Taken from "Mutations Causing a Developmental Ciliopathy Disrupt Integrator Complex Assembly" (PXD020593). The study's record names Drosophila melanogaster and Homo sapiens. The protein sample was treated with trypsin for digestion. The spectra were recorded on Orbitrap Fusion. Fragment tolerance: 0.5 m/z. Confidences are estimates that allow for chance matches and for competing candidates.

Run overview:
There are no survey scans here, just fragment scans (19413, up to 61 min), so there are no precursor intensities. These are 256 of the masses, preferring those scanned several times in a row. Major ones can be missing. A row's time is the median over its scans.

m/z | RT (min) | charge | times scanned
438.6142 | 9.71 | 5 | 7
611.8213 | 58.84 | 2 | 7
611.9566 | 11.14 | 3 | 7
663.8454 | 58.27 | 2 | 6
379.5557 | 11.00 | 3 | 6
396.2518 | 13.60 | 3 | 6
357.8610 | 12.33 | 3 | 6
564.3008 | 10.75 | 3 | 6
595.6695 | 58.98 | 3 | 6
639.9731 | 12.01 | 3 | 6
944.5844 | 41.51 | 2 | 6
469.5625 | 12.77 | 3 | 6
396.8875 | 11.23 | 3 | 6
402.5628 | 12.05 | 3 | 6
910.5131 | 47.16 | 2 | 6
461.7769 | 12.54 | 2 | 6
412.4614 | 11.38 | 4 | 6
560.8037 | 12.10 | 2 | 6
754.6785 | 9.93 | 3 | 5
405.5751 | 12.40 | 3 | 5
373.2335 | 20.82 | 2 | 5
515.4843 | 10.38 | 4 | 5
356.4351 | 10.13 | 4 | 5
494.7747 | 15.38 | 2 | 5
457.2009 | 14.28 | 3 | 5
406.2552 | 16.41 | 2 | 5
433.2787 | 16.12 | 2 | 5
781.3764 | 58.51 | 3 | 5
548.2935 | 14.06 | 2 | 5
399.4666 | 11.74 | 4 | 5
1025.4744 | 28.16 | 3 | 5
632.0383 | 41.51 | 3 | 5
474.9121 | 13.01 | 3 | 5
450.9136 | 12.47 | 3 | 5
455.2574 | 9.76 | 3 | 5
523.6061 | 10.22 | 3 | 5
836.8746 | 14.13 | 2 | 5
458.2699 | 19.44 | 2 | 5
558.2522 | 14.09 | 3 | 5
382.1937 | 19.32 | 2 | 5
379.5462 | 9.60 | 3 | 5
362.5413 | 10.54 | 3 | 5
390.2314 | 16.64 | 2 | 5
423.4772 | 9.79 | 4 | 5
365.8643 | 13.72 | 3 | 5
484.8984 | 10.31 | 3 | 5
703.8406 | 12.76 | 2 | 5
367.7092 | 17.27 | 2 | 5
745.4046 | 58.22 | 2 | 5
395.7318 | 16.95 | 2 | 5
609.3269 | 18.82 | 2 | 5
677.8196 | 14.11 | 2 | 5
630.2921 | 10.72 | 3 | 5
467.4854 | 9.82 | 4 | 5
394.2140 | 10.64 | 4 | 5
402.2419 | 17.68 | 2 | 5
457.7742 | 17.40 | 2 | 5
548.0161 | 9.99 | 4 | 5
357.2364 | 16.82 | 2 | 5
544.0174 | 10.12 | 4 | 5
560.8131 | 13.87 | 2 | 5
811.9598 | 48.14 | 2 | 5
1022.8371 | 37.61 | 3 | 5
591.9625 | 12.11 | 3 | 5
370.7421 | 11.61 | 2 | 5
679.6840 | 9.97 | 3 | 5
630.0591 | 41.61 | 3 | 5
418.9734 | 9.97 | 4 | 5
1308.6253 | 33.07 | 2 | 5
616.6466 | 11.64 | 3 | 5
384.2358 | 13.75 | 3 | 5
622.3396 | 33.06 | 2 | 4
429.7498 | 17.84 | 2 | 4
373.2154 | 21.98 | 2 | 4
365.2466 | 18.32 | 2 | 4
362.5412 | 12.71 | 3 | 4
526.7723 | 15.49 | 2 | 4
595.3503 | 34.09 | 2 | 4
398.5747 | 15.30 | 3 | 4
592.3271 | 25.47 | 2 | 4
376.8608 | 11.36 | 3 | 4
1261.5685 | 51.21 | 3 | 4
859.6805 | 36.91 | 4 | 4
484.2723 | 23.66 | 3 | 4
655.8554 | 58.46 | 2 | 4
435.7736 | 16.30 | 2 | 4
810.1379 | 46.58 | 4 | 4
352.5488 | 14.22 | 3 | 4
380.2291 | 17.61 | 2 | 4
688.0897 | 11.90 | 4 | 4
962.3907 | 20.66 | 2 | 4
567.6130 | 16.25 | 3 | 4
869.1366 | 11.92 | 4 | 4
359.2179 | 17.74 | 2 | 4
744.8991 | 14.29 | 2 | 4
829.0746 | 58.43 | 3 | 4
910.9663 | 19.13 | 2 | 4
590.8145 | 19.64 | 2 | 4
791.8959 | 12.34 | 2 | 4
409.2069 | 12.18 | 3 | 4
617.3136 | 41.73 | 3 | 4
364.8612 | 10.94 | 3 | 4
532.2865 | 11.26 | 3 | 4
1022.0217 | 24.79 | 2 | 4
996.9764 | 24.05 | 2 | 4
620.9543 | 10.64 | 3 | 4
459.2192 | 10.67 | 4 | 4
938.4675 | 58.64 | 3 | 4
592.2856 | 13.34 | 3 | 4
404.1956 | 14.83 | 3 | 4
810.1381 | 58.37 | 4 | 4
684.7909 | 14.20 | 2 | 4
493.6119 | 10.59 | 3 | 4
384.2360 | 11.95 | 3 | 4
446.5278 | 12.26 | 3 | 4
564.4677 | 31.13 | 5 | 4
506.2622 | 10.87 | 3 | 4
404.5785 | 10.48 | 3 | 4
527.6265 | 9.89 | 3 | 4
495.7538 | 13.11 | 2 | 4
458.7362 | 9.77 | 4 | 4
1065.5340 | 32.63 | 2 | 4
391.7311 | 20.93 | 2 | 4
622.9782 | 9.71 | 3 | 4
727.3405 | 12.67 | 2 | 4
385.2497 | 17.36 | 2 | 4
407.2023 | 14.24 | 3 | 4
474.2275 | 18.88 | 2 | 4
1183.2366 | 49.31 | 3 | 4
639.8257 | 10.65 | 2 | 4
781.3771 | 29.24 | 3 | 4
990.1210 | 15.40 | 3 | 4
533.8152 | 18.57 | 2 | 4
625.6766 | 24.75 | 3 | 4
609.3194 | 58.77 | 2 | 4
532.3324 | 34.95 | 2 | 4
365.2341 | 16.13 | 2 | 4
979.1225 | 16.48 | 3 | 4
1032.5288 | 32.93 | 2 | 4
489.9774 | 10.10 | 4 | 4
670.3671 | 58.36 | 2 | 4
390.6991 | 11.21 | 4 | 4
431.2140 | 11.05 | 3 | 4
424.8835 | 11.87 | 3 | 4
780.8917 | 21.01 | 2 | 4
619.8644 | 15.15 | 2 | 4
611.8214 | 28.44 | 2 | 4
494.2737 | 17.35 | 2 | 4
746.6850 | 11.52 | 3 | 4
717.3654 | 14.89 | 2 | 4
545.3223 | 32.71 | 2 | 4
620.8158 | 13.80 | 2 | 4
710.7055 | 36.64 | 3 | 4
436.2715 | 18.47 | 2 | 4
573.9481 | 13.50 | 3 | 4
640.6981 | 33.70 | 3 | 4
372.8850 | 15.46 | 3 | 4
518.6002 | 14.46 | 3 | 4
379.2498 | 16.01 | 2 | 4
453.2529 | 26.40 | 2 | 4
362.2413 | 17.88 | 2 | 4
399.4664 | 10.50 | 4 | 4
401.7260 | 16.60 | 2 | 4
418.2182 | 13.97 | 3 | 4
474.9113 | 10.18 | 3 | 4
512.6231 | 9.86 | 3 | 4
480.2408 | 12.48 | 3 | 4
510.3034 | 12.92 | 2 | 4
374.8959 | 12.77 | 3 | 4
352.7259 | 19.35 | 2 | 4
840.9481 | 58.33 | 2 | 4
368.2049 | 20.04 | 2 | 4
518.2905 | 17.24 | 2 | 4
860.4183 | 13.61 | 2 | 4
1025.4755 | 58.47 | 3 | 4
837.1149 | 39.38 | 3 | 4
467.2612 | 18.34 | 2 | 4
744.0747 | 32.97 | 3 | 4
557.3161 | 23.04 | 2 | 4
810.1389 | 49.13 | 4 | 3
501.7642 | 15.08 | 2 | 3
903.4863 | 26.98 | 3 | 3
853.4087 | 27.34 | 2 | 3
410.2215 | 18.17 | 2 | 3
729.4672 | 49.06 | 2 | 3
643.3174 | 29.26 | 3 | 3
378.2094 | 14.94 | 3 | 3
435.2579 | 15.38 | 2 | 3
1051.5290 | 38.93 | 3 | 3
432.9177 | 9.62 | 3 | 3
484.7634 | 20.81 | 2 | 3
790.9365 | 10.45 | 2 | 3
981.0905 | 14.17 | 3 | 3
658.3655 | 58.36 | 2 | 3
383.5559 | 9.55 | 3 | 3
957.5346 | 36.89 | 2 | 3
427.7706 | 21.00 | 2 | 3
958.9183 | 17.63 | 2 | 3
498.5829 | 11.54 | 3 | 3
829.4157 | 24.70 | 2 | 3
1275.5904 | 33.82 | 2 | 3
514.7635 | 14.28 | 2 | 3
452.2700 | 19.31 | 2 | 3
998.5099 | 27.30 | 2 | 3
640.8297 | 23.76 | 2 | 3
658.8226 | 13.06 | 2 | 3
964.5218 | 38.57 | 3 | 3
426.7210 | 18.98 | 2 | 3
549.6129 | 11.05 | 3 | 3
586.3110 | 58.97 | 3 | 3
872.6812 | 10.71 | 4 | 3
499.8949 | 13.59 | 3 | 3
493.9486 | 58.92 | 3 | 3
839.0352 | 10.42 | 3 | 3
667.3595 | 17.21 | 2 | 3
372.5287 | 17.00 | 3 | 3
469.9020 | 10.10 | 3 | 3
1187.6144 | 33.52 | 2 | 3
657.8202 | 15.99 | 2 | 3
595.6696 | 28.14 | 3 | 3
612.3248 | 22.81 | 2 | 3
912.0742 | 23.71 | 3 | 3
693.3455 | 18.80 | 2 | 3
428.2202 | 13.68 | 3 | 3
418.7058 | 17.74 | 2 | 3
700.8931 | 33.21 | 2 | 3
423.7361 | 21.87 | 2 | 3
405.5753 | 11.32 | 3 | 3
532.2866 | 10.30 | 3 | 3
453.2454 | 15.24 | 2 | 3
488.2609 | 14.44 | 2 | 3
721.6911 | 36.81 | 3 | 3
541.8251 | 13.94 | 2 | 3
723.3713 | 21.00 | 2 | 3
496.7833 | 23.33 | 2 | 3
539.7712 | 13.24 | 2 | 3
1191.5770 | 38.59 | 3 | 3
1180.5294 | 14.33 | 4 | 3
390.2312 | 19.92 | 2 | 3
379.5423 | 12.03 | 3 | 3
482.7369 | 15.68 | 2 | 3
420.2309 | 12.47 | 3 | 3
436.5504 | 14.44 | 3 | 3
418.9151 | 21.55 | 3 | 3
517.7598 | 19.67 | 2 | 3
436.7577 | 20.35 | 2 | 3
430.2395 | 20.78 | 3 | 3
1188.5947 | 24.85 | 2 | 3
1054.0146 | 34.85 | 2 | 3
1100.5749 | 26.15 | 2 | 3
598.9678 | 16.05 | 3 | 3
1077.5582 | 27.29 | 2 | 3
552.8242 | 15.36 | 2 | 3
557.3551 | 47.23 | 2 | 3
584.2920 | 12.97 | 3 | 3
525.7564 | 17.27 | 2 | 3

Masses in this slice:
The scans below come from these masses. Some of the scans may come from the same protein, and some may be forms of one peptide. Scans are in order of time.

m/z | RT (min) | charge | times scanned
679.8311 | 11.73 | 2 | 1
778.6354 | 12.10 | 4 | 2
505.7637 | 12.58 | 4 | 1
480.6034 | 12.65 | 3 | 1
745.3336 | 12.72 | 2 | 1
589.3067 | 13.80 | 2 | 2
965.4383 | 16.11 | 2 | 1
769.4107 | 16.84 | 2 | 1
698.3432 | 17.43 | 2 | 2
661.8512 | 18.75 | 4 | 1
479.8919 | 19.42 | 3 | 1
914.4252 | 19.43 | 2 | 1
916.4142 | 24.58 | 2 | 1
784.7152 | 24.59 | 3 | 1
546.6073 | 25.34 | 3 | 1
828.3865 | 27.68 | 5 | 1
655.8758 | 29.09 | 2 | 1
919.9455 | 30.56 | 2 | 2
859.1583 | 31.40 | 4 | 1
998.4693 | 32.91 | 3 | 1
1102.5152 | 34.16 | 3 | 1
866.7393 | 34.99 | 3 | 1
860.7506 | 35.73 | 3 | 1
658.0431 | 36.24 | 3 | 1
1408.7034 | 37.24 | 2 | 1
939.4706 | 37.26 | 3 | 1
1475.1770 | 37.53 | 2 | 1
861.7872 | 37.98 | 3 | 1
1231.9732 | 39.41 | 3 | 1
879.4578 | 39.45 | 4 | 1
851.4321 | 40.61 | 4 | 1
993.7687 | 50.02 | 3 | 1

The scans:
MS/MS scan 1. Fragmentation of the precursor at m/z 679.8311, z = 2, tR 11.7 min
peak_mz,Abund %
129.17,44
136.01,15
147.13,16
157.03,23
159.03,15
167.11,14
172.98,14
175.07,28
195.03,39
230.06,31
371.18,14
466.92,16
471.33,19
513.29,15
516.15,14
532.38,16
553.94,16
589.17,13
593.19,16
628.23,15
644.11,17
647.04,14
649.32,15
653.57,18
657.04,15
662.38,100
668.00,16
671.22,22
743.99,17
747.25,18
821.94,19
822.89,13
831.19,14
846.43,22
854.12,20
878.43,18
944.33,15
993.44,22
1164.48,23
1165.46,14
Assigned peaks: {"157.03": "y1-H2O", "167.11": "a2", "175.07": "y1", "195.03": "b2", "513.29": "b5", "747.25": "y7", "846.43": "y8", "993.44": "y9", "1164.48": "y11", "1165.46": "y11 13C"}
Top candidate: GHGNFVNSVQGSR (prob. 99%)
Protein: U5 small nuclear ribonucleoprotein 40 kDa protein (Dmel\CG3436, Q9VPL0)

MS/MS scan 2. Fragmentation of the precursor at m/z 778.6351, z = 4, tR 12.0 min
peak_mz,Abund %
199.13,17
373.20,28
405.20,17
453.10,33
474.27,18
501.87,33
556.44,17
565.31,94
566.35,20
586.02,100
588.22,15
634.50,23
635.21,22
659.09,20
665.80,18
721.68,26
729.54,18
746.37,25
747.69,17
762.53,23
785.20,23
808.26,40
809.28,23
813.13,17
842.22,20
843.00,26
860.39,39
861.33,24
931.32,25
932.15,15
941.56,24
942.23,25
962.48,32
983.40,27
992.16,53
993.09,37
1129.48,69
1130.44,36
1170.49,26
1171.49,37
Assigned peaks: {"373.20": "y3", "453.10": "b8++", "474.27": "y4", "501.87": "b9++", "565.31": "y11++ or a5", "586.02": "b11++", "588.22": "y5", "634.50": "b12++", "659.09": "y6", "808.26": "b7", "809.28": "b7 13C", "842.22": "y8-H2O or b27+++", "860.39": "y8", "861.33": "y8 13C", "931.32": "y9", "932.15": "y9 13C", "941.56": "b20++", "962.48": "y21-H2O++", "983.40": "b21-NH3++ or b21-H2O++", "992.16": "b21++", "1129.48": "y11", "1130.44": "y11 13C", "1170.49": "b11"}
Top candidate: NKPRPSQPPPAPPSN[+0.9840]GSGGGTPTASNANTPTR (prob. 40%)
Protein: Wiskott-Aldrich syndrome protein family member (SCAR, F2FB81), if the peptide is right

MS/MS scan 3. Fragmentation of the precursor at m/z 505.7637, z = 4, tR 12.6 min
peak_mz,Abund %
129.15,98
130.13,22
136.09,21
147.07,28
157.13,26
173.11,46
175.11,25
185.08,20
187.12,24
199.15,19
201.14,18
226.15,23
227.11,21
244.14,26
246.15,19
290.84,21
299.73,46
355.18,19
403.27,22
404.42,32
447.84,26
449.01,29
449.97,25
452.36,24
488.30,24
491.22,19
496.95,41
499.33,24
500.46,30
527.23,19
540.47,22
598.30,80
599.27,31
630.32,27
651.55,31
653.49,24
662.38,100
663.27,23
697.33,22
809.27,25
Assigned peaks: {"129.15": "y1-H2O", "147.07": "y1", "157.13": "b3++", "226.15": "b2", "244.14": "y2", "299.73": "y5++", "447.84": "b8++", "496.95": "b9++", "598.30": "y5", "599.27": "y5 13C", "653.49": "b12-H2O++", "662.38": "b12++", "697.33": "y6"}
Top candidate: KPSLDTDHVSQDVPEKPK (prob. 99%)
Protein: Titin (clone 1.14, B7Z0I8)

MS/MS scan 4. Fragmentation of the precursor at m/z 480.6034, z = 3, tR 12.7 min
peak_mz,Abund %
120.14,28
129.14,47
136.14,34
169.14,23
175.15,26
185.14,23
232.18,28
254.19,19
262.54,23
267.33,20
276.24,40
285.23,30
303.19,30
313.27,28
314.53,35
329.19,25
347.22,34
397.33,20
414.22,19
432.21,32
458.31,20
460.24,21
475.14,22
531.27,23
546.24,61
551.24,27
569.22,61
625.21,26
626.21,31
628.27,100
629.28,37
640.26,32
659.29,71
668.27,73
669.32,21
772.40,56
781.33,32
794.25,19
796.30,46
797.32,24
Assigned peaks: {"129.14": "a1 or y1-H2O", "254.19": "b2", "285.23": "b5++", "329.19": "y3-H2O", "347.22": "y3", "475.14": "y4", "546.24": "y5", "551.24": "b5-H2O", "569.22": "b5", "659.29": "y6", "668.27": "b6", "669.32": "b6 13C", "772.40": "y7", "781.33": "b7"}
Top candidate: RPNNSVILAQEAK (prob. 99%)
Protein: U5 small nuclear ribonucleoprotein 40 kDa protein (Dmel\CG3436, Q9VPL0)

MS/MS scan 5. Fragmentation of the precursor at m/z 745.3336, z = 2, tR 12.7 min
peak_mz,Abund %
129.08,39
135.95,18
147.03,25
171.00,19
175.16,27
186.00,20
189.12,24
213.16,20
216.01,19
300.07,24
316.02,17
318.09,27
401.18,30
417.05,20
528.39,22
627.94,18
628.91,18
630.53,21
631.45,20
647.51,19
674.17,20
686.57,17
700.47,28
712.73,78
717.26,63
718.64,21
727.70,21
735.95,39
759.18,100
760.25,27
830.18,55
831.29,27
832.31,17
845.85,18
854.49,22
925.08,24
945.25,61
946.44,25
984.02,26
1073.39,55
Assigned peaks: {"171.00": "b2-H2O", "175.16": "y1", "189.12": "b2", "300.07": "b3-H2O", "318.09": "b3", "401.18": "y3", "417.05": "b4", "528.39": "y9-H2O++ or b5-NH3", "735.95": "parent-H2O++", "759.18": "y6", "760.25": "y6 13C", "830.18": "y7", "831.29": "y7 13C", "945.25": "y8", "946.44": "y8 13C", "1073.39": "y9"}
Top candidate: TSEVQDAPC[+57.0215]TPER (prob. 99%)
Protein: Titin (clone 1.14, B7Z0I8)

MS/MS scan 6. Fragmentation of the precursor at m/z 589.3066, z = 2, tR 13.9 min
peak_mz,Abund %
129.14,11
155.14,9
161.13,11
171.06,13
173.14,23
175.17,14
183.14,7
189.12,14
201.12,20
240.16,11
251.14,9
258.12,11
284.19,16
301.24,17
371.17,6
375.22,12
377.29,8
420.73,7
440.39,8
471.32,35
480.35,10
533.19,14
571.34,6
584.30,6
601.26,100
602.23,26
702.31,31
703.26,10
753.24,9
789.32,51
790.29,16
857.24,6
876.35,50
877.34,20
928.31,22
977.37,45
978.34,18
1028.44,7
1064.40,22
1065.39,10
Assigned peaks: {"173.14": "a2", "175.17": "y1", "183.14": "b2-H2O", "201.12": "b2", "284.19": "b3-H2O", "301.24": "y5++", "371.17": "b4-H2O", "375.22": "y3", "480.35": "y9-H2O++", "533.19": "y10++", "584.30": "y5-NH3", "601.26": "y5", "602.23": "y5 13C", "702.31": "y6", "703.26": "y6 13C", "789.32": "y7", "790.29": "y7 13C", "876.35": "y8", "877.34": "y8 13C", "977.37": "y9", "978.34": "y9 13C", "1064.40": "y10", "1065.39": "y10 13C"}
Top candidate: LSTSSTPESIR (prob. 99%)
Protein: GM01918p (HP1b, Q95SE0)

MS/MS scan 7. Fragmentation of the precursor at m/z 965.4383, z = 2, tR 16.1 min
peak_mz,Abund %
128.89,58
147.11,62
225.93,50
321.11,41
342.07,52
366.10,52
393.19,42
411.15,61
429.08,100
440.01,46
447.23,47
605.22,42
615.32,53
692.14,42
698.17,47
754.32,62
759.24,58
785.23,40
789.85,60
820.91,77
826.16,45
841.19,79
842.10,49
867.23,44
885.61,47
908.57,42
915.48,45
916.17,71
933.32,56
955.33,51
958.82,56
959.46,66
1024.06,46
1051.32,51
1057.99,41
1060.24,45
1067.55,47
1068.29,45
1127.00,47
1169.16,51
Assigned peaks: {"147.11": "y1", "342.07": "b3-H2O", "429.08": "b4-H2O", "447.23": "b4", "754.32": "y7", "841.19": "y8", "842.10": "y8 13C", "1068.29": "y10"}
Top candidate: EETSVNTTNISGTDNYGK (prob. 90%)
Protein: FI19405p1 (GATAd, Q9VKZ0)

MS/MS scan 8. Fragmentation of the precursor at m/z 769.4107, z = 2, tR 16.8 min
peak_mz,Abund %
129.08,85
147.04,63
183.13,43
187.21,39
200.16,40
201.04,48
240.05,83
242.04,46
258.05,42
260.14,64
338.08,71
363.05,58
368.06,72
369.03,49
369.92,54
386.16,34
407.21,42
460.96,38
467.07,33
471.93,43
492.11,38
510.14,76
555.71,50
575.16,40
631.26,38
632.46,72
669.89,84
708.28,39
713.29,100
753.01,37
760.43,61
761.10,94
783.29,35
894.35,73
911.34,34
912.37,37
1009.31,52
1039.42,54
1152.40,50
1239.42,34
Assigned peaks: {"129.08": "y1-H2O", "147.04": "y1", "240.05": "b2-H2O", "242.04": "y2-H2O", "258.05": "b2", "260.14": "y2", "368.06": "b3-H2O", "386.16": "b3", "575.16": "y5", "760.43": "parent-H2O++", "783.29": "y7", "911.34": "y8", "1039.42": "y9", "1152.40": "y10"}
Top candidate: EQQLQQAHAMLLK (prob. 99%)
Protein: Serine/threonine-protein kinase Tao (Tao, Q0KHQ5)

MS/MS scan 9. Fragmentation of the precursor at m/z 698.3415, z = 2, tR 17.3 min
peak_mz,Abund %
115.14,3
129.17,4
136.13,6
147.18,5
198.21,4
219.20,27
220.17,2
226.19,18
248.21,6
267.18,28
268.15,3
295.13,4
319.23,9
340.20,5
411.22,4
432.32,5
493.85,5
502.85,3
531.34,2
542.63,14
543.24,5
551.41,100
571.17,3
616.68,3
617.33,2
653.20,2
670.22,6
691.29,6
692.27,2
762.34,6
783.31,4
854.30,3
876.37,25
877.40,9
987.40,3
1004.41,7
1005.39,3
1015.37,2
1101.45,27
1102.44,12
Assigned peaks: {"129.17": "y1-H2O", "147.18": "y1", "248.21": "y2", "267.18": "a2", "295.13": "b2", "319.23": "y3", "432.32": "y4", "502.85": "y9++", "531.34": "y5", "551.41": "y10++", "617.33": "b5-NH3", "691.29": "y6", "692.27": "y6 13C", "762.34": "y7", "876.37": "y8", "877.40": "y8 13C", "987.40": "y9-NH3", "1004.41": "y9", "1005.39": "y9 13C", "1101.45": "y10", "1102.44": "y10 13C"}
Top candidate: YMPQNAC[+57.0215]VIATK (prob. 99%)
Protein: Chromatin assembly factor 1 p55 subunit (Caf1-55, Q24572)

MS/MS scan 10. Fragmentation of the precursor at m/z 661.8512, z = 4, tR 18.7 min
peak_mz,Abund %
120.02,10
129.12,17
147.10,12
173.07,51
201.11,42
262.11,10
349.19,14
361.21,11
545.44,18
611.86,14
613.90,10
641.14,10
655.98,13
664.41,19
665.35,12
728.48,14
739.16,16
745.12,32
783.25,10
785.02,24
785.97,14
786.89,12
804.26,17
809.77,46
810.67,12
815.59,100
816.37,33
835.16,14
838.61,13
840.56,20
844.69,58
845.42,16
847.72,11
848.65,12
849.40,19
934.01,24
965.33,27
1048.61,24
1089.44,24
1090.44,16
Assigned peaks: {"120.02": "immonium F", "129.12": "y1-H2O", "147.10": "y1", "173.07": "a2", "201.11": "b2", "545.44": "y9++", "613.90": "y10++", "664.41": "y5 or y11++", "728.48": "y12++", "745.12": "y19+++", "783.25": "y20+++", "785.02": "y13++", "815.59": "y21+++", "835.16": "b8", "844.69": "y22+++", "849.40": "y14++", "1048.61": "y18++", "1089.44": "y9", "1090.44": "y9 13C"}
Top candidate: LSPNHTQGLQLQTHPNVDKELFK (prob. 99%)
Protein: Coatomer subunit delta (deltaCOP, Q9W555)

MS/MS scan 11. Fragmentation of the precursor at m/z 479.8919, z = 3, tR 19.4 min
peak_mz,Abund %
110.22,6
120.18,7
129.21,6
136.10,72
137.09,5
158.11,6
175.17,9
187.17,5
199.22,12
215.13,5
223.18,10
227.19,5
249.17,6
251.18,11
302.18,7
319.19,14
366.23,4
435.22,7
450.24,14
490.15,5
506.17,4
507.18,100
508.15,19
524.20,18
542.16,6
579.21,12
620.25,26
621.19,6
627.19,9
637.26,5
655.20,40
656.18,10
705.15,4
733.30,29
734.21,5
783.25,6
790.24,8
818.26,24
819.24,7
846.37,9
Assigned peaks: {"136.10": "immonium Y", "158.11": "y1-NH3", "175.17": "y1", "215.13": "y2-NH3", "223.18": "a2", "251.18": "b2", "319.19": "y3", "366.23": "b3", "450.24": "y4", "490.15": "y5-NH3", "506.17": "b5-H2O", "507.18": "y5", "508.15": "y5 13C", "524.20": "b5", "620.25": "y6", "621.19": "y6 13C", "637.26": "b6-H2O", "655.20": "b6", "656.18": "b6 13C", "783.25": "y7", "818.26": "b7", "819.24": "b7 13C"}
Top candidate: HIDTGMYLGMSGR (prob. 99%)
Protein: GH21273p (BEST:LD29996, Q9VNA3)

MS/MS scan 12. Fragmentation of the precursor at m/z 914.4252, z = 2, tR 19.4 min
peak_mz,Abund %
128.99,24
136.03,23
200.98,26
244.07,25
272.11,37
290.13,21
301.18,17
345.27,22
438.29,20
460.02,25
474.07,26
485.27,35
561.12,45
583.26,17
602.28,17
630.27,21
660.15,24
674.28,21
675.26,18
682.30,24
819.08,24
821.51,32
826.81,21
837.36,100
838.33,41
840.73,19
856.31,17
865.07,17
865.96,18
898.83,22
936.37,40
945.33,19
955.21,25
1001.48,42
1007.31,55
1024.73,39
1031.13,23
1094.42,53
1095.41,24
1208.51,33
Assigned peaks: {"128.99": "y1-H2O", "136.03": "immonium Y", "200.98": "b2-H2O", "244.07": "y2", "272.11": "b3-H2O", "290.13": "b3", "345.27": "y3", "460.02": "y4", "474.07": "b5-H2O", "561.12": "y5", "602.28": "b6-H2O", "674.28": "y6", "837.36": "y7", "838.33": "y7 13C", "936.37": "y8", "1007.31": "y9", "1094.42": "y10", "1095.41": "y10 13C", "1208.51": "y11"}
Top candidate: MSASDQNSAVYLTDTPK (prob. 99%)
Protein: Tryptophan--tRNA ligase, cytoplasmic (TrpRS, Q0KI98)

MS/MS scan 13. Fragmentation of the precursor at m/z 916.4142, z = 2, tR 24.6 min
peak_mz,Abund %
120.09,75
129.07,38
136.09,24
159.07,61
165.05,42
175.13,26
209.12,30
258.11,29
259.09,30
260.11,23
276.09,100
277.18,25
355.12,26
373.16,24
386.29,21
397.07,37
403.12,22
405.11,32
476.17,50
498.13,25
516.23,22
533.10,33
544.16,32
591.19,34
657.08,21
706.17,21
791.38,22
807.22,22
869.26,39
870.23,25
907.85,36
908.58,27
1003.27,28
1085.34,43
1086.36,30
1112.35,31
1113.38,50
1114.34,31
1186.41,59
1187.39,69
Assigned peaks: {"136.09": "immonium Y", "175.13": "y1", "258.11": "b2-H2O", "259.09": "b2-NH3", "276.09": "b2", "405.11": "b3", "476.17": "y4", "516.23": "b4-NH3", "533.10": "b4", "591.19": "y5", "706.17": "y6", "869.26": "y7", "870.23": "y7 13C", "1085.34": "y9", "1086.36": "y9 13C", "1186.41": "y10"}
Top candidate: FQEQITSEYDDLGMR (prob. 99%)
Protein: GH23568p (parvin, Q9VWD0)

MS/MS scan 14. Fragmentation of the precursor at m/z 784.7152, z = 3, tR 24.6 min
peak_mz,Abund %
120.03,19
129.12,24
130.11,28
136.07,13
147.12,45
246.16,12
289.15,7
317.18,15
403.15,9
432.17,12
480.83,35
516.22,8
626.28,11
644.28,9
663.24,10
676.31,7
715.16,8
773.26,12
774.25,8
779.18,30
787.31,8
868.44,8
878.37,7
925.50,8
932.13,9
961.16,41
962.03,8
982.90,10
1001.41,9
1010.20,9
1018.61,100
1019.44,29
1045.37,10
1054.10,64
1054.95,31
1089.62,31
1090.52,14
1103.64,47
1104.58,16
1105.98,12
Assigned peaks: {"120.03": "immonium F", "129.12": "a1", "130.11": "y1-NH3", "147.12": "y1", "246.16": "y2", "317.18": "y3", "432.17": "y4", "480.83": "y9++", "626.28": "b6", "676.31": "y12++", "715.16": "y7-H2O", "773.26": "b7", "774.25": "b7 13C", "961.16": "b17++", "1001.41": "b9", "1018.61": "b18++", "1054.10": "b19++", "1089.62": "y20-H2O++", "1103.64": "b20++"}
Top candidate: RGPPFAFVEFEDARDADDAVK (prob. 90%)
Protein: LD40489p (SF2, Q9V3W7)

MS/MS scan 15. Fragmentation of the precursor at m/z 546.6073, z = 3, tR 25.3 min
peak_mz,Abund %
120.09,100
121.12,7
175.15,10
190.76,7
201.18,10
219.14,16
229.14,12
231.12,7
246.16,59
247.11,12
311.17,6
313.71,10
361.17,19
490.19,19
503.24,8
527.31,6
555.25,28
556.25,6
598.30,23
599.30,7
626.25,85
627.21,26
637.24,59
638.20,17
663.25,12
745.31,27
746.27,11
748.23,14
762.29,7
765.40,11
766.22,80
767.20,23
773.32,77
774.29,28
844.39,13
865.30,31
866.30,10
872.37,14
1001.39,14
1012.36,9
Compared with scan 14, the neutral mass is about 714.32 Da lighter. The peaks in common include that scan's b6, b7 and b9.
Assigned peaks: {"120.09": "immonium F", "175.15": "y1", "229.14": "y2-NH3", "246.16": "y2", "311.17": "b3", "313.71": "b6++", "361.17": "y3", "490.19": "y4", "527.31": "a5", "555.25": "b5", "556.25": "b5 13C", "598.30": "a6", "626.25": "b6", "627.21": "b6 13C", "637.24": "y5", "638.20": "y5 13C", "748.23": "y6-H2O", "766.22": "y6", "767.20": "y6 13C", "773.32": "b7", "774.29": "b7 13C", "865.30": "y7", "866.30": "y7 13C", "872.37": "b8", "1001.39": "b9", "1012.36": "y8"}
Top candidate: RGPPFAFVEFEDAR (prob. 99%)
Protein: LD40489p (SF2, Q9V3W7)

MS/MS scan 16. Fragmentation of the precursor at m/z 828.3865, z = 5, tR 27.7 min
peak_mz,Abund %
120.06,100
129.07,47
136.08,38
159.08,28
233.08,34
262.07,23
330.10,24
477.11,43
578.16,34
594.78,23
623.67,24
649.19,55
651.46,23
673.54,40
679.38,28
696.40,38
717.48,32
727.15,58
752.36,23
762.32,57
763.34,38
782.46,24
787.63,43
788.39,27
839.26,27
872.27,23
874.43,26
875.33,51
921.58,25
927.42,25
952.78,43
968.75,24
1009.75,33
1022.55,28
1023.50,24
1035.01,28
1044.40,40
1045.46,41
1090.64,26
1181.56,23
Assigned peaks: {"120.06": "immonium F", "129.07": "y1-H2O", "136.08": "immonium Y", "262.07": "y2", "477.11": "y5", "578.16": "y6", "649.19": "y7", "673.54": "b19+++", "727.15": "b20+++", "762.32": "y8", "839.26": "b16++", "875.33": "y9", "952.78": "b18++", "1009.75": "b19++", "1022.55": "y10"}
Top candidate: N[+0.9840]NNTSKPSHTVDAHTAEVNC[+57.0215]LSFNPYSEFILATGSADK (prob. 20%); or NN[+0.9840]NTSKPSHTVDAHTAEVNC[+57.0215]LSFNPYSEFILATGSADK (prob. 20%); or NNN[+0.9840]TSKPSHTVDAHTAEVNC[+57.0215]LSFNPYSEFILATGSADK (prob. 20%); or NNNTSKPSHTVDAHTAEVNC[+57.0215]LSFN[+0.9840]PYSEFILATGSADK (prob. 10%)
Same sequence; the site is what is uncertain.
Protein: Chromatin assembly factor 1 p55 subunit (Caf1-55, Q24572), if the peptide is right

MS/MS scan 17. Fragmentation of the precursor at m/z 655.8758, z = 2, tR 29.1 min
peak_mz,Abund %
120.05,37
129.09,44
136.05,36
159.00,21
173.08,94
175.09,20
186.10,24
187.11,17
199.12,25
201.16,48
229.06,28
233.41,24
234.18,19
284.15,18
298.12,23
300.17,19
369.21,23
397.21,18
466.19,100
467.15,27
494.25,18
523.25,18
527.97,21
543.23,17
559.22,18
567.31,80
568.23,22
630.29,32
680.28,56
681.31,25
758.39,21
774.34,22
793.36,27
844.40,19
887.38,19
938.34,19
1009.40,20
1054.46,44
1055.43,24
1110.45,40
Assigned peaks: {"175.09": "y1", "186.10": "b2", "229.06": "a3 or y2-NH3", "467.15": "b5", "527.97": "y10++", "559.22": "y5", "630.29": "y6", "681.31": "b7", "844.40": "y8", "1054.46": "y10", "1055.43": "y10 13C"}
Top candidate: NAAPLDVASILAR (prob. 99%)
Protein: Wiskott-Aldrich syndrome protein family member (SCAR, F2FB81)

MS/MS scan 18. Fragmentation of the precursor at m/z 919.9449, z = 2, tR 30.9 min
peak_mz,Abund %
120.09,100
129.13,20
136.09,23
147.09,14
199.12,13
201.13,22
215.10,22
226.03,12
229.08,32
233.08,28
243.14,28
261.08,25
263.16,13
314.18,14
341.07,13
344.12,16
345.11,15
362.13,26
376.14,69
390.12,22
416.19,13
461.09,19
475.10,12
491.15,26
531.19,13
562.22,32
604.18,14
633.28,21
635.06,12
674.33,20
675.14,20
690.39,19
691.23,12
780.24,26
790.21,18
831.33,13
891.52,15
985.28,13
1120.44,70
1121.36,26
Assigned peaks: {"120.09": "immonium F", "129.13": "y1-H2O", "147.09": "y1", "201.13": "a2", "229.08": "b2", "344.12": "y3-H2O", "362.13": "y3", "376.14": "b3", "475.10": "y4", "562.22": "y5", "604.18": "b5", "633.28": "y6", "780.24": "y7", "1120.44": "y10", "1121.36": "y10 13C"}
Top candidate: LDFLDDPDQFASINTK (prob. 99%)
Protein: RE59232p (CG7477, Q9VEG8)

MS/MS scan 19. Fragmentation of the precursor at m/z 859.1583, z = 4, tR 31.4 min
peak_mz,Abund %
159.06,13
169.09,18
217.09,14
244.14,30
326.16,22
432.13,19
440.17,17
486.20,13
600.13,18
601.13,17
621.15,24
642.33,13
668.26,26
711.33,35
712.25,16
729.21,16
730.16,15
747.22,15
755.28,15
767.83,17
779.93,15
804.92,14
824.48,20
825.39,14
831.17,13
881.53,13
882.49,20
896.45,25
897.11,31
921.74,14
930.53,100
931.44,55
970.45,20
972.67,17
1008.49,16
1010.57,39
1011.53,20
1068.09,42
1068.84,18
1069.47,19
Assigned peaks: {"159.06": "immonium W", "217.09": "b2", "432.13": "b4", "486.20": "y4-NH3", "711.33": "y12++", "729.21": "b6-H2O", "747.22": "b6", "767.83": "y13++", "824.48": "y14++", "930.53": "y16++", "1010.57": "y17++", "1068.09": "y18++"}
Top candidate: SENTWEPVENLDC[+57.0215]PDLIANFEESLKNNKK (prob. 90%)
Protein: GM01918p (HP1b, Q95SE0)

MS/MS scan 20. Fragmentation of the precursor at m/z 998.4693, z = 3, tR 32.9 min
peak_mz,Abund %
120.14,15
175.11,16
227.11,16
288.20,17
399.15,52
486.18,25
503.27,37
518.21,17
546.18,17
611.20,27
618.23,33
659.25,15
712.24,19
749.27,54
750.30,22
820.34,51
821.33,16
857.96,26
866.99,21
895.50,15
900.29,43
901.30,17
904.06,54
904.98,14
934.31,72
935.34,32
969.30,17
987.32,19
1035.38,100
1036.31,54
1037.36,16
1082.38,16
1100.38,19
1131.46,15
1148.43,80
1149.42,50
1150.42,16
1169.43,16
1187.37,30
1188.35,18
Assigned peaks: {"120.14": "immonium F", "175.11": "y1", "288.20": "y2", "486.18": "y4-NH3", "503.27": "y4", "518.21": "y9++", "611.20": "b6", "618.23": "y5", "712.24": "b7", "749.27": "y6", "750.30": "y6 13C", "820.34": "y7", "821.33": "y7 13C", "857.96": "b17-H2O++", "866.99": "b17++", "900.29": "b9", "901.30": "b9 13C", "904.06": "y16++", "934.31": "y8", "935.34": "y8 13C", "969.30": "b10-H2O", "987.32": "b10", "1035.38": "y9", "1036.31": "y9 13C", "1082.38": "b11-H2O", "1100.38": "b11", "1131.46": "y10-NH3", "1148.43": "y10", "1149.42": "y10 13C", "1169.43": "b12-H2O", "1187.37": "b12", "1188.35": "b12 13C"}
Top candidate: GHSDTITGMSLSPEGDFILTNAMDNTLR (prob. 99%)
Protein: U5 small nuclear ribonucleoprotein 40 kDa protein (Dmel\CG3436, Q9VPL0)

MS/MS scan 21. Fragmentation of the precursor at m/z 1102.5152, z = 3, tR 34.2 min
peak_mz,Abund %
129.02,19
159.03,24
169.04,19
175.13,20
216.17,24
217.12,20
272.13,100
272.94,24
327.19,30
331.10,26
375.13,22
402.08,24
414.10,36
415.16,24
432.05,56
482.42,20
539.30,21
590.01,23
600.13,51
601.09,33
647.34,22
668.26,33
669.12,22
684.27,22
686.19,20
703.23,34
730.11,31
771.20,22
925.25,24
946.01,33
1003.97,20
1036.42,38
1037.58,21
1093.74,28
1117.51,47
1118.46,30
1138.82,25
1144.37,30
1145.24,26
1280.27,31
Compared with scan 19, the neutral mass is about 128.08 Da lighter. Recurring here: that scan's b4. Moved by the same mass, divided by the ion's charge: scan 19's y12++ to 647.34 (y11++ here), y18++ to 1003.97 (y17++ here).
Assigned peaks: {"129.02": "y1-H2O", "159.03": "immonium W", "331.10": "b3", "375.13": "y3", "414.10": "b4-H2O", "432.05": "b4", "600.13": "b5-H2O", "647.34": "y11++", "686.19": "y6-NH3", "703.23": "y6", "730.11": "b6-NH3", "925.25": "b8-H2O", "1003.97": "y17++", "1117.51": "y19++", "1280.27": "y22++"}
Top candidate: SENTWEPVENLDC[+57.0215]PDLIANFEESLKNNK (prob. 90%)
Protein: GM01918p (HP1b, Q95SE0)

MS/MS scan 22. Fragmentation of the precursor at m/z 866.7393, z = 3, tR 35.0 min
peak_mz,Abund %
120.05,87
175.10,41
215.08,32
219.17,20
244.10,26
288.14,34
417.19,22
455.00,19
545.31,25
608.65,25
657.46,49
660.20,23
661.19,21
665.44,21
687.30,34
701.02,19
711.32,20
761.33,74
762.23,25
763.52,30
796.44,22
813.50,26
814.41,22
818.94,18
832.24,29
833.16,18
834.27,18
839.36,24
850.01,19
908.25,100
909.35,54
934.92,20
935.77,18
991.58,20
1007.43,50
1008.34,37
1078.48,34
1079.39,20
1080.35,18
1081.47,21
Assigned peaks: {"120.05": "immonium F", "175.10": "y1", "288.14": "y2", "417.19": "y3", "545.31": "y4", "660.20": "y5", "687.30": "b12++", "761.33": "y6", "762.23": "y6 13C", "796.44": "b14++", "832.24": "b7", "833.16": "b7 13C", "908.25": "y7", "909.35": "y7 13C", "1007.43": "y8", "1008.34": "y8 13C", "1078.48": "y9", "1079.39": "y9 13C"}
Top candidate: AMDVHMFPSDLEFAVFTDQEIR (prob. 99%)
Protein: DNA-directed RNA polymerase I subunit RPA1 (RpI1, P91875)

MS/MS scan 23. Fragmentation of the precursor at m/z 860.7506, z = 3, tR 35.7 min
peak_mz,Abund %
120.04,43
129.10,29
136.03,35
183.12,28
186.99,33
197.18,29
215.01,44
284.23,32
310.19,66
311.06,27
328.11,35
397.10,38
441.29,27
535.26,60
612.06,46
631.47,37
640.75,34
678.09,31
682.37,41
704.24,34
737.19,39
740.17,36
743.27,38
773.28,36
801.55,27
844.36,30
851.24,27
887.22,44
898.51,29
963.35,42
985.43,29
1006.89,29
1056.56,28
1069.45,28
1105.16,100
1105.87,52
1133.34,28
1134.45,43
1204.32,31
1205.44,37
Assigned peaks: {"120.04": "immonium F", "129.10": "y1-H2O", "136.03": "immonium Y", "186.99": "a2", "197.18": "b2-H2O", "215.01": "b2", "310.19": "y2", "328.11": "b3", "397.10": "y3", "441.29": "b4", "612.06": "y5", "631.47": "b11++", "740.17": "y6", "887.22": "y7", "1133.34": "y9", "1204.32": "y10"}
Top candidate: LTLLGEQYEQSIADMFQSQSYK as its M+1 isotope (prob. 90%)
Protein: Serine/threonine-protein kinase Tao (Tao, Q0KHQ5)

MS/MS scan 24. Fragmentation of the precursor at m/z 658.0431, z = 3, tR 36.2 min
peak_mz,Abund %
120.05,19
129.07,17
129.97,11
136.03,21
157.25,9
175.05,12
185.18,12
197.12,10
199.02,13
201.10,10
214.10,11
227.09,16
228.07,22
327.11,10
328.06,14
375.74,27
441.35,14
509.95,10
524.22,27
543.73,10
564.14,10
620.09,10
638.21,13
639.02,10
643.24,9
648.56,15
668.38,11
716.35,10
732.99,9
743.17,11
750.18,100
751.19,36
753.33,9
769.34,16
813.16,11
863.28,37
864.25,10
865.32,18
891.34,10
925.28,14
Assigned peaks: {"136.03": "immonium Y", "175.05": "y1", "214.10": "a2", "327.11": "a3 or y5++", "375.74": "y6++", "524.22": "y4", "638.21": "b6-H2O", "750.18": "y6", "751.19": "y6 13C", "753.33": "b14++", "769.34": "b7", "863.28": "y7", "864.25": "y7 13C"}
Top candidate: QILSTIIINIIPEGYER (prob. 90%)
Protein: DNA-directed RNA polymerase I subunit RPA1 (RpI1, P91875)

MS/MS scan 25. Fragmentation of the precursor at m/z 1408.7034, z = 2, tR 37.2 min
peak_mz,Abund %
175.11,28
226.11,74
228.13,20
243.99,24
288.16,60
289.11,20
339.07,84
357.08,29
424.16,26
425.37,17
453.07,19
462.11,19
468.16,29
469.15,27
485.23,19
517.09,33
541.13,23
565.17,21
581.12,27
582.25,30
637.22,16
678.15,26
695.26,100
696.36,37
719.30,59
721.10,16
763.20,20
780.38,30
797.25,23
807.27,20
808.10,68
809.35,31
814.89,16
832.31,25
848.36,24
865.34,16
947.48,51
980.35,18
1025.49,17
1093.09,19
Assigned peaks: {"175.11": "y1", "288.16": "y2", "339.07": "b3", "424.16": "a4", "517.09": "y4", "581.12": "b5", "678.15": "b6-NH3", "695.26": "b6", "696.36": "b6 13C", "719.30": "y6", "780.38": "a7", "808.10": "b7", "832.31": "y7", "848.36": "b8-NH3", "865.34": "b8", "947.48": "y8"}
Top candidate: IPQIENLGATLDQFDTIDLSDNDLR (prob. 90%)
Protein: Probable U2 small nuclear ribonucleoprotein A' (U2A, Q9V4Q8)

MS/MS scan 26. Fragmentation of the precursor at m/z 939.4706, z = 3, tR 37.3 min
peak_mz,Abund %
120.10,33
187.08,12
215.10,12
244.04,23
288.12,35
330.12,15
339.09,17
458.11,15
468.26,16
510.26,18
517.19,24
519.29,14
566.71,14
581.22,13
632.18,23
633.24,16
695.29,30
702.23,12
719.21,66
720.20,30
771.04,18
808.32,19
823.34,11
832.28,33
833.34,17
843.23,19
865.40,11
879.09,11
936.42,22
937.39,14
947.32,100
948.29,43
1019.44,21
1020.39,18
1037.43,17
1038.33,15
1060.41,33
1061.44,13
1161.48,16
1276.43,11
The same neutral mass as scan 25, at another charge and at about the same time. Shared peaks include that scan's b6, b7, b8, y2, y4, y6, y7 and y8.
Assigned peaks: {"120.10": "immonium F", "288.12": "y2", "339.09": "b3", "517.19": "y4", "519.29": "b10++", "581.22": "b5", "632.18": "y5", "695.29": "b6", "702.23": "y6-NH3", "719.21": "y6", "720.20": "y6 13C", "771.04": "b14++", "808.32": "b7", "832.28": "y7", "833.34": "y7 13C", "865.40": "b8", "879.09": "b16++", "936.42": "b9", "937.39": "b9 13C", "947.32": "y8", "948.29": "y8 13C", "1019.44": "b10-H2O", "1037.43": "b10", "1060.41": "y9", "1161.48": "y10", "1276.43": "y11"}
Top candidate: IPQIENLGATLDQFDTIDLSDNDLR (prob. 98%)
Protein: Probable U2 small nuclear ribonucleoprotein A' (U2A, Q9V4Q8)

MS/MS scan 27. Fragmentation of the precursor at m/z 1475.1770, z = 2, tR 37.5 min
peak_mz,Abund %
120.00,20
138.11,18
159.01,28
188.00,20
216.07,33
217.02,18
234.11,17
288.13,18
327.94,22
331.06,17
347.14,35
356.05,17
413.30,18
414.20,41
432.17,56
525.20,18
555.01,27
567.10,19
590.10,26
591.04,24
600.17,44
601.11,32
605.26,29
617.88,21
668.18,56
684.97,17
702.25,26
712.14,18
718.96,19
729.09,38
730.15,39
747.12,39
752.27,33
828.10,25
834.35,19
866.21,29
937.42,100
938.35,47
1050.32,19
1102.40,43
Against scan 21, the neutral mass is about 356.18 Da lighter. Shared peaks include that scan's b3 and b4. Shifted by that mass, divided by the ion's charge: scan 21's y6 to 347.14 (y3 here), y22++ to 1102.40 (y19++ here).
Assigned peaks: {"120.00": "immonium F", "159.01": "immonium W", "331.06": "b3", "347.14": "y3", "414.20": "b4-H2O", "432.17": "b4", "590.10": "a5", "600.17": "b5-H2O", "605.26": "y5", "729.09": "b6-H2O", "730.15": "b6-NH3", "747.12": "b6", "752.27": "y6", "866.21": "y7", "937.42": "y8", "938.35": "y8 13C", "1050.32": "y9", "1102.40": "y19++"}
Top candidate: SENTWEPVENLDC[+57.0215]PDLIANFEESLK (prob. 90%)
Protein: GM01918p (HP1b, Q95SE0)

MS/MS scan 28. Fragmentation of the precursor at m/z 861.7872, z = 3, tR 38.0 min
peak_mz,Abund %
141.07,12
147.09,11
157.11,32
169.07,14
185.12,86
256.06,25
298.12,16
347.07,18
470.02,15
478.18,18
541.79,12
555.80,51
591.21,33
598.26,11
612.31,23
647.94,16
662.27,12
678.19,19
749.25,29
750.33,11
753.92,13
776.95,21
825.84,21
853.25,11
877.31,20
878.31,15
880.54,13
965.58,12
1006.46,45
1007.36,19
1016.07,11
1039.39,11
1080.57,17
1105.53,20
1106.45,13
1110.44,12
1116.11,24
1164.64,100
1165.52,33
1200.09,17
Assigned peaks: {"147.09": "y1", "157.11": "a2", "185.12": "b2", "256.06": "b3", "347.07": "y3", "478.18": "y4", "591.21": "y5", "647.94": "b13++", "678.19": "y6", "749.25": "y7", "750.33": "y7 13C", "776.95": "y22+++", "877.31": "y8", "880.54": "y16++", "965.58": "y18++", "1006.46": "y9", "1007.36": "y9 13C", "1016.07": "y19++", "1080.57": "y20++", "1105.53": "y10", "1106.45": "y10 13C", "1110.44": "b22-NH3++ or b22-H2O++", "1116.11": "y21++", "1164.64": "y22++", "1200.09": "y23++"}
Top candidate: LAAPAETAVHFGEALVEQASLMSLK (prob. 99%)
Protein: BRCA2-interacting transcriptional repressor EMSY (EMSY, Q9VQ58)

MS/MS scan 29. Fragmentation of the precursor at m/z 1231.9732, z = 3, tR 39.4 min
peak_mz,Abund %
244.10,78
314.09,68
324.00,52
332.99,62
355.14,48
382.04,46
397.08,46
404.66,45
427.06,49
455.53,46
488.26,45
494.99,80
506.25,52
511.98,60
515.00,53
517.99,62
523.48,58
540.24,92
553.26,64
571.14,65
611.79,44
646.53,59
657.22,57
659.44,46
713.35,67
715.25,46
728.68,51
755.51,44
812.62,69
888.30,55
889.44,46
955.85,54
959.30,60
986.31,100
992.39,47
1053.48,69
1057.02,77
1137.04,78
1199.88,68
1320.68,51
Assigned peaks: {"314.09": "b3", "332.99": "y3", "427.06": "b4", "540.24": "b5", "888.30": "y8", "955.85": "y19++", "959.30": "y9", "986.31": "b9", "1053.48": "b19++"}
Top candidate: ANQLITEDTPIDIINMPIIVADNGTAAELNQASVK as its M+1 isotope (prob. 85%)
Protein: BRCA2-interacting transcriptional repressor EMSY (EMSY, Q9VQ58)

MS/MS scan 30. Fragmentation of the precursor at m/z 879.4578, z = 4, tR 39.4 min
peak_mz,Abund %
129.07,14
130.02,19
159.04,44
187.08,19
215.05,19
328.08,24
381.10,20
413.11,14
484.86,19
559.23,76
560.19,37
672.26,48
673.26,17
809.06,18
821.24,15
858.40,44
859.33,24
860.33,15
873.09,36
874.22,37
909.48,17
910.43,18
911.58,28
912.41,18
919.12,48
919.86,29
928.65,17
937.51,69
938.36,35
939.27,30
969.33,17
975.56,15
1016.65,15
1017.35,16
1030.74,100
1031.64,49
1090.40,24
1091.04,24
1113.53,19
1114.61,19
Assigned peaks: {"129.07": "y1-H2O", "130.02": "y1-NH3", "159.04": "immonium W", "215.05": "a2", "413.11": "a4", "559.23": "y5", "560.19": "y5 13C", "672.26": "y6", "673.26": "y6 13C", "858.40": "y7", "859.33": "y7 13C", "873.09": "b15++", "928.65": "b16-H2O++", "937.51": "b16++", "1030.74": "b17++", "1113.53": "b19-H2O++"}
Top candidate: KNTPFLYDLVMTHALEWPSLTAQWLPDVTK (prob. 60%)
Protein: Chromatin assembly factor 1 p55 subunit (Caf1-55, Q24572), if the peptide is right

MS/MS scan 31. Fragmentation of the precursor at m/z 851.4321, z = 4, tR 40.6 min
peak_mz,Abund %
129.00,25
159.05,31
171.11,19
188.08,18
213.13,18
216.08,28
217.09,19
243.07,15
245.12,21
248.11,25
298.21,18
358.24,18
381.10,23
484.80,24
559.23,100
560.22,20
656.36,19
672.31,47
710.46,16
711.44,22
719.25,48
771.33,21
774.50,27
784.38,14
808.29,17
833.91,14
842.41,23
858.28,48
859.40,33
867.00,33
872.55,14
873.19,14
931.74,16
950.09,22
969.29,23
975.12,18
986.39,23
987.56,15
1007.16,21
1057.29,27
Assigned peaks: {"129.00": "y1-H2O", "159.05": "immonium W", "188.08": "a2", "216.08": "b2", "248.11": "y2", "559.23": "y5", "560.22": "y5 13C", "656.36": "b11++", "672.31": "y6", "719.25": "b6-NH3", "858.28": "y7", "859.40": "y7 13C", "872.55": "b15-H2O++", "986.39": "y8", "987.56": "y8 13C"}
Top candidate: NTPFLYDLVM[+15.9949]THALEWPSLTAQWLPDVTK (prob. 90%)
Protein: Chromatin assembly factor 1 p55 subunit (Caf1-55, Q24572)

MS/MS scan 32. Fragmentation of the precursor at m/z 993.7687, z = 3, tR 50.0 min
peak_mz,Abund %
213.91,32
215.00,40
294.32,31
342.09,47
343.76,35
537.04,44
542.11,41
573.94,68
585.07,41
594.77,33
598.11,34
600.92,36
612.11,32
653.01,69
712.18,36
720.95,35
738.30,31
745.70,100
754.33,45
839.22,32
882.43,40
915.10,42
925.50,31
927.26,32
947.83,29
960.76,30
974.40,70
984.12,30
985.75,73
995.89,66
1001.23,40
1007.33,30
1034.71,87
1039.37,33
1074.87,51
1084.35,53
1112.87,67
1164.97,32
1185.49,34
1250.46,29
Assigned peaks: no assignments
Top candidate: none found

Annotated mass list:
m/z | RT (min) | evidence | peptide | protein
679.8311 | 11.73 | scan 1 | GHGNFVNSVQGSR | U5 small nuclear ribonucleoprotein 40 kDa protein (Q9VPL0)
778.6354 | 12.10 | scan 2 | NKPRPSQPPPAPPSN[+0.9840]GSGGGTPTASNANTPTR (only a guess) | SCAR, if the peptide is right
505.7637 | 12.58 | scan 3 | KPSLDTDHVSQDVPEKPK | clone 1.14
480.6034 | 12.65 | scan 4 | RPNNSVILAQEAK | U5 small nuclear ribonucleoprotein 40 kDa protein (Q9VPL0)
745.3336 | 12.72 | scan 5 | TSEVQDAPC[+57.0215]TPER | clone 1.14
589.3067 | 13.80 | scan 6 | LSTSSTPESIR | HP1b
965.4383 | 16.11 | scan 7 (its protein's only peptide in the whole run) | EETSVNTTNISGTDNYGK | GATAd (rests on one peptide)
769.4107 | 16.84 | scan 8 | EQQLQQAHAMLLK | Tao
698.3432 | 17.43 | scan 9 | YMPQNAC[+57.0215]VIATK | Caf1-55
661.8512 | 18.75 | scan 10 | LSPNHTQGLQLQTHPNVDKELFK | deltaCOP
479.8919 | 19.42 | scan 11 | HIDTGMYLGMSGR | GH21273p (Q9VNA3)
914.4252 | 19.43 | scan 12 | MSASDQNSAVYLTDTPK | TrpRS
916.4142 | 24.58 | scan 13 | FQEQITSEYDDLGMR | parvin
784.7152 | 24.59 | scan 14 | RGPPFAFVEFEDARDADDAVK | SF2
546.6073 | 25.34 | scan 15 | RGPPFAFVEFEDAR | SF2
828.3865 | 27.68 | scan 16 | N[+0.9840]NNTSKPSHTVDAHTAEVNC[+57.0215]LSFNPYSEFILATGSADK (only a guess) | Caf1-55, if the peptide is right
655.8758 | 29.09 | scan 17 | NAAPLDVASILAR | SCAR
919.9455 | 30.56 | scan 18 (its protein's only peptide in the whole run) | LDFLDDPDQFASINTK | RE59232p (Q9VEG8) (rests on one peptide)
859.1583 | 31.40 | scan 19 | SENTWEPVENLDC[+57.0215]PDLIANFEESLKNNKK | HP1b
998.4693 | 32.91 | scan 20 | GHSDTITGMSLSPEGDFILTNAMDNTLR | U5 small nuclear ribonucleoprotein 40 kDa protein (Q9VPL0)
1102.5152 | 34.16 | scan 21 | SENTWEPVENLDC[+57.0215]PDLIANFEESLKNNK | HP1b
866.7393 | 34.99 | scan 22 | AMDVHMFPSDLEFAVFTDQEIR | RpI1
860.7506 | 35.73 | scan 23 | LTLLGEQYEQSIADMFQSQSYK as its M+1 isotope | Tao
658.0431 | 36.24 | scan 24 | QILSTIIINIIPEGYER | RpI1
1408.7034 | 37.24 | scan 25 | IPQIENLGATLDQFDTIDLSDNDLR | U2A
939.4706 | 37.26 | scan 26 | IPQIENLGATLDQFDTIDLSDNDLR | U2A
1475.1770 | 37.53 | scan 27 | SENTWEPVENLDC[+57.0215]PDLIANFEESLK | HP1b
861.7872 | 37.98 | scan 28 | LAAPAETAVHFGEALVEQASLMSLK | EMSY
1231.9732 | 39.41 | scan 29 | ANQLITEDTPIDIINMPIIVADNGTAAELNQASVK as its M+1 isotope | EMSY
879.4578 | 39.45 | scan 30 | KNTPFLYDLVMTHALEWPSLTAQWLPDVTK (uncertain) | Caf1-55, if the peptide is right
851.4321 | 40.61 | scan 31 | NTPFLYDLVM[+15.9949]THALEWPSLTAQWLPDVTK | Caf1-55
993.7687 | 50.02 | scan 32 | no label | -

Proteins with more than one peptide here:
- Scans 1, 4 and 20: 3 peptides of U5 small nuclear ribonucleoprotein 40 kDa protein (Dmel\CG3436, Q9VPL0). These scans cover residues 5-17, 138-150 and 222-249 of its 347 residues.
- Scans 3 and 5: 2 peptides of Titin (clone 1.14, B7Z0I8). These scans cover residues 105-117 and 2856-2873 of its 3441 residues.
- Scans 6, 19, 21 and 27: 4 peptides of GM01918p (HP1b, Q95SE0). These scans cover residues 31-59 and 65-75 of its 240 residues.
- Scans 8 and 23: 2 peptides of Serine/threonine-protein kinase Tao (Tao, Q0KHQ5). These scans cover residues 753-765 and 879-900 of its 1039 residues.
- Scans 9 and 31: 2 peptides of Chromatin assembly factor 1 p55 subunit (Caf1-55, Q24572). These scans cover residues 31-59 and 136-147 of its 430 residues. Scans 16 and 30 may belong here too.
- Scans 14 and 15: 2 peptides of LD40489p (SF2, Q9V3W7). These scans cover residues 42-62 of its 255 residues.
- Scans 22 and 24: 2 peptides of DNA-directed RNA polymerase I subunit RPA1 (RpI1, P91875). These scans cover residues 6-27 and 663-679 of its 1642 residues.
- Scans 28 and 29: 2 peptides of BRCA2-interacting transcriptional repressor EMSY (EMSY, Q9VQ58). These scans cover residues 127-151 and 837-871 of its 1023 residues.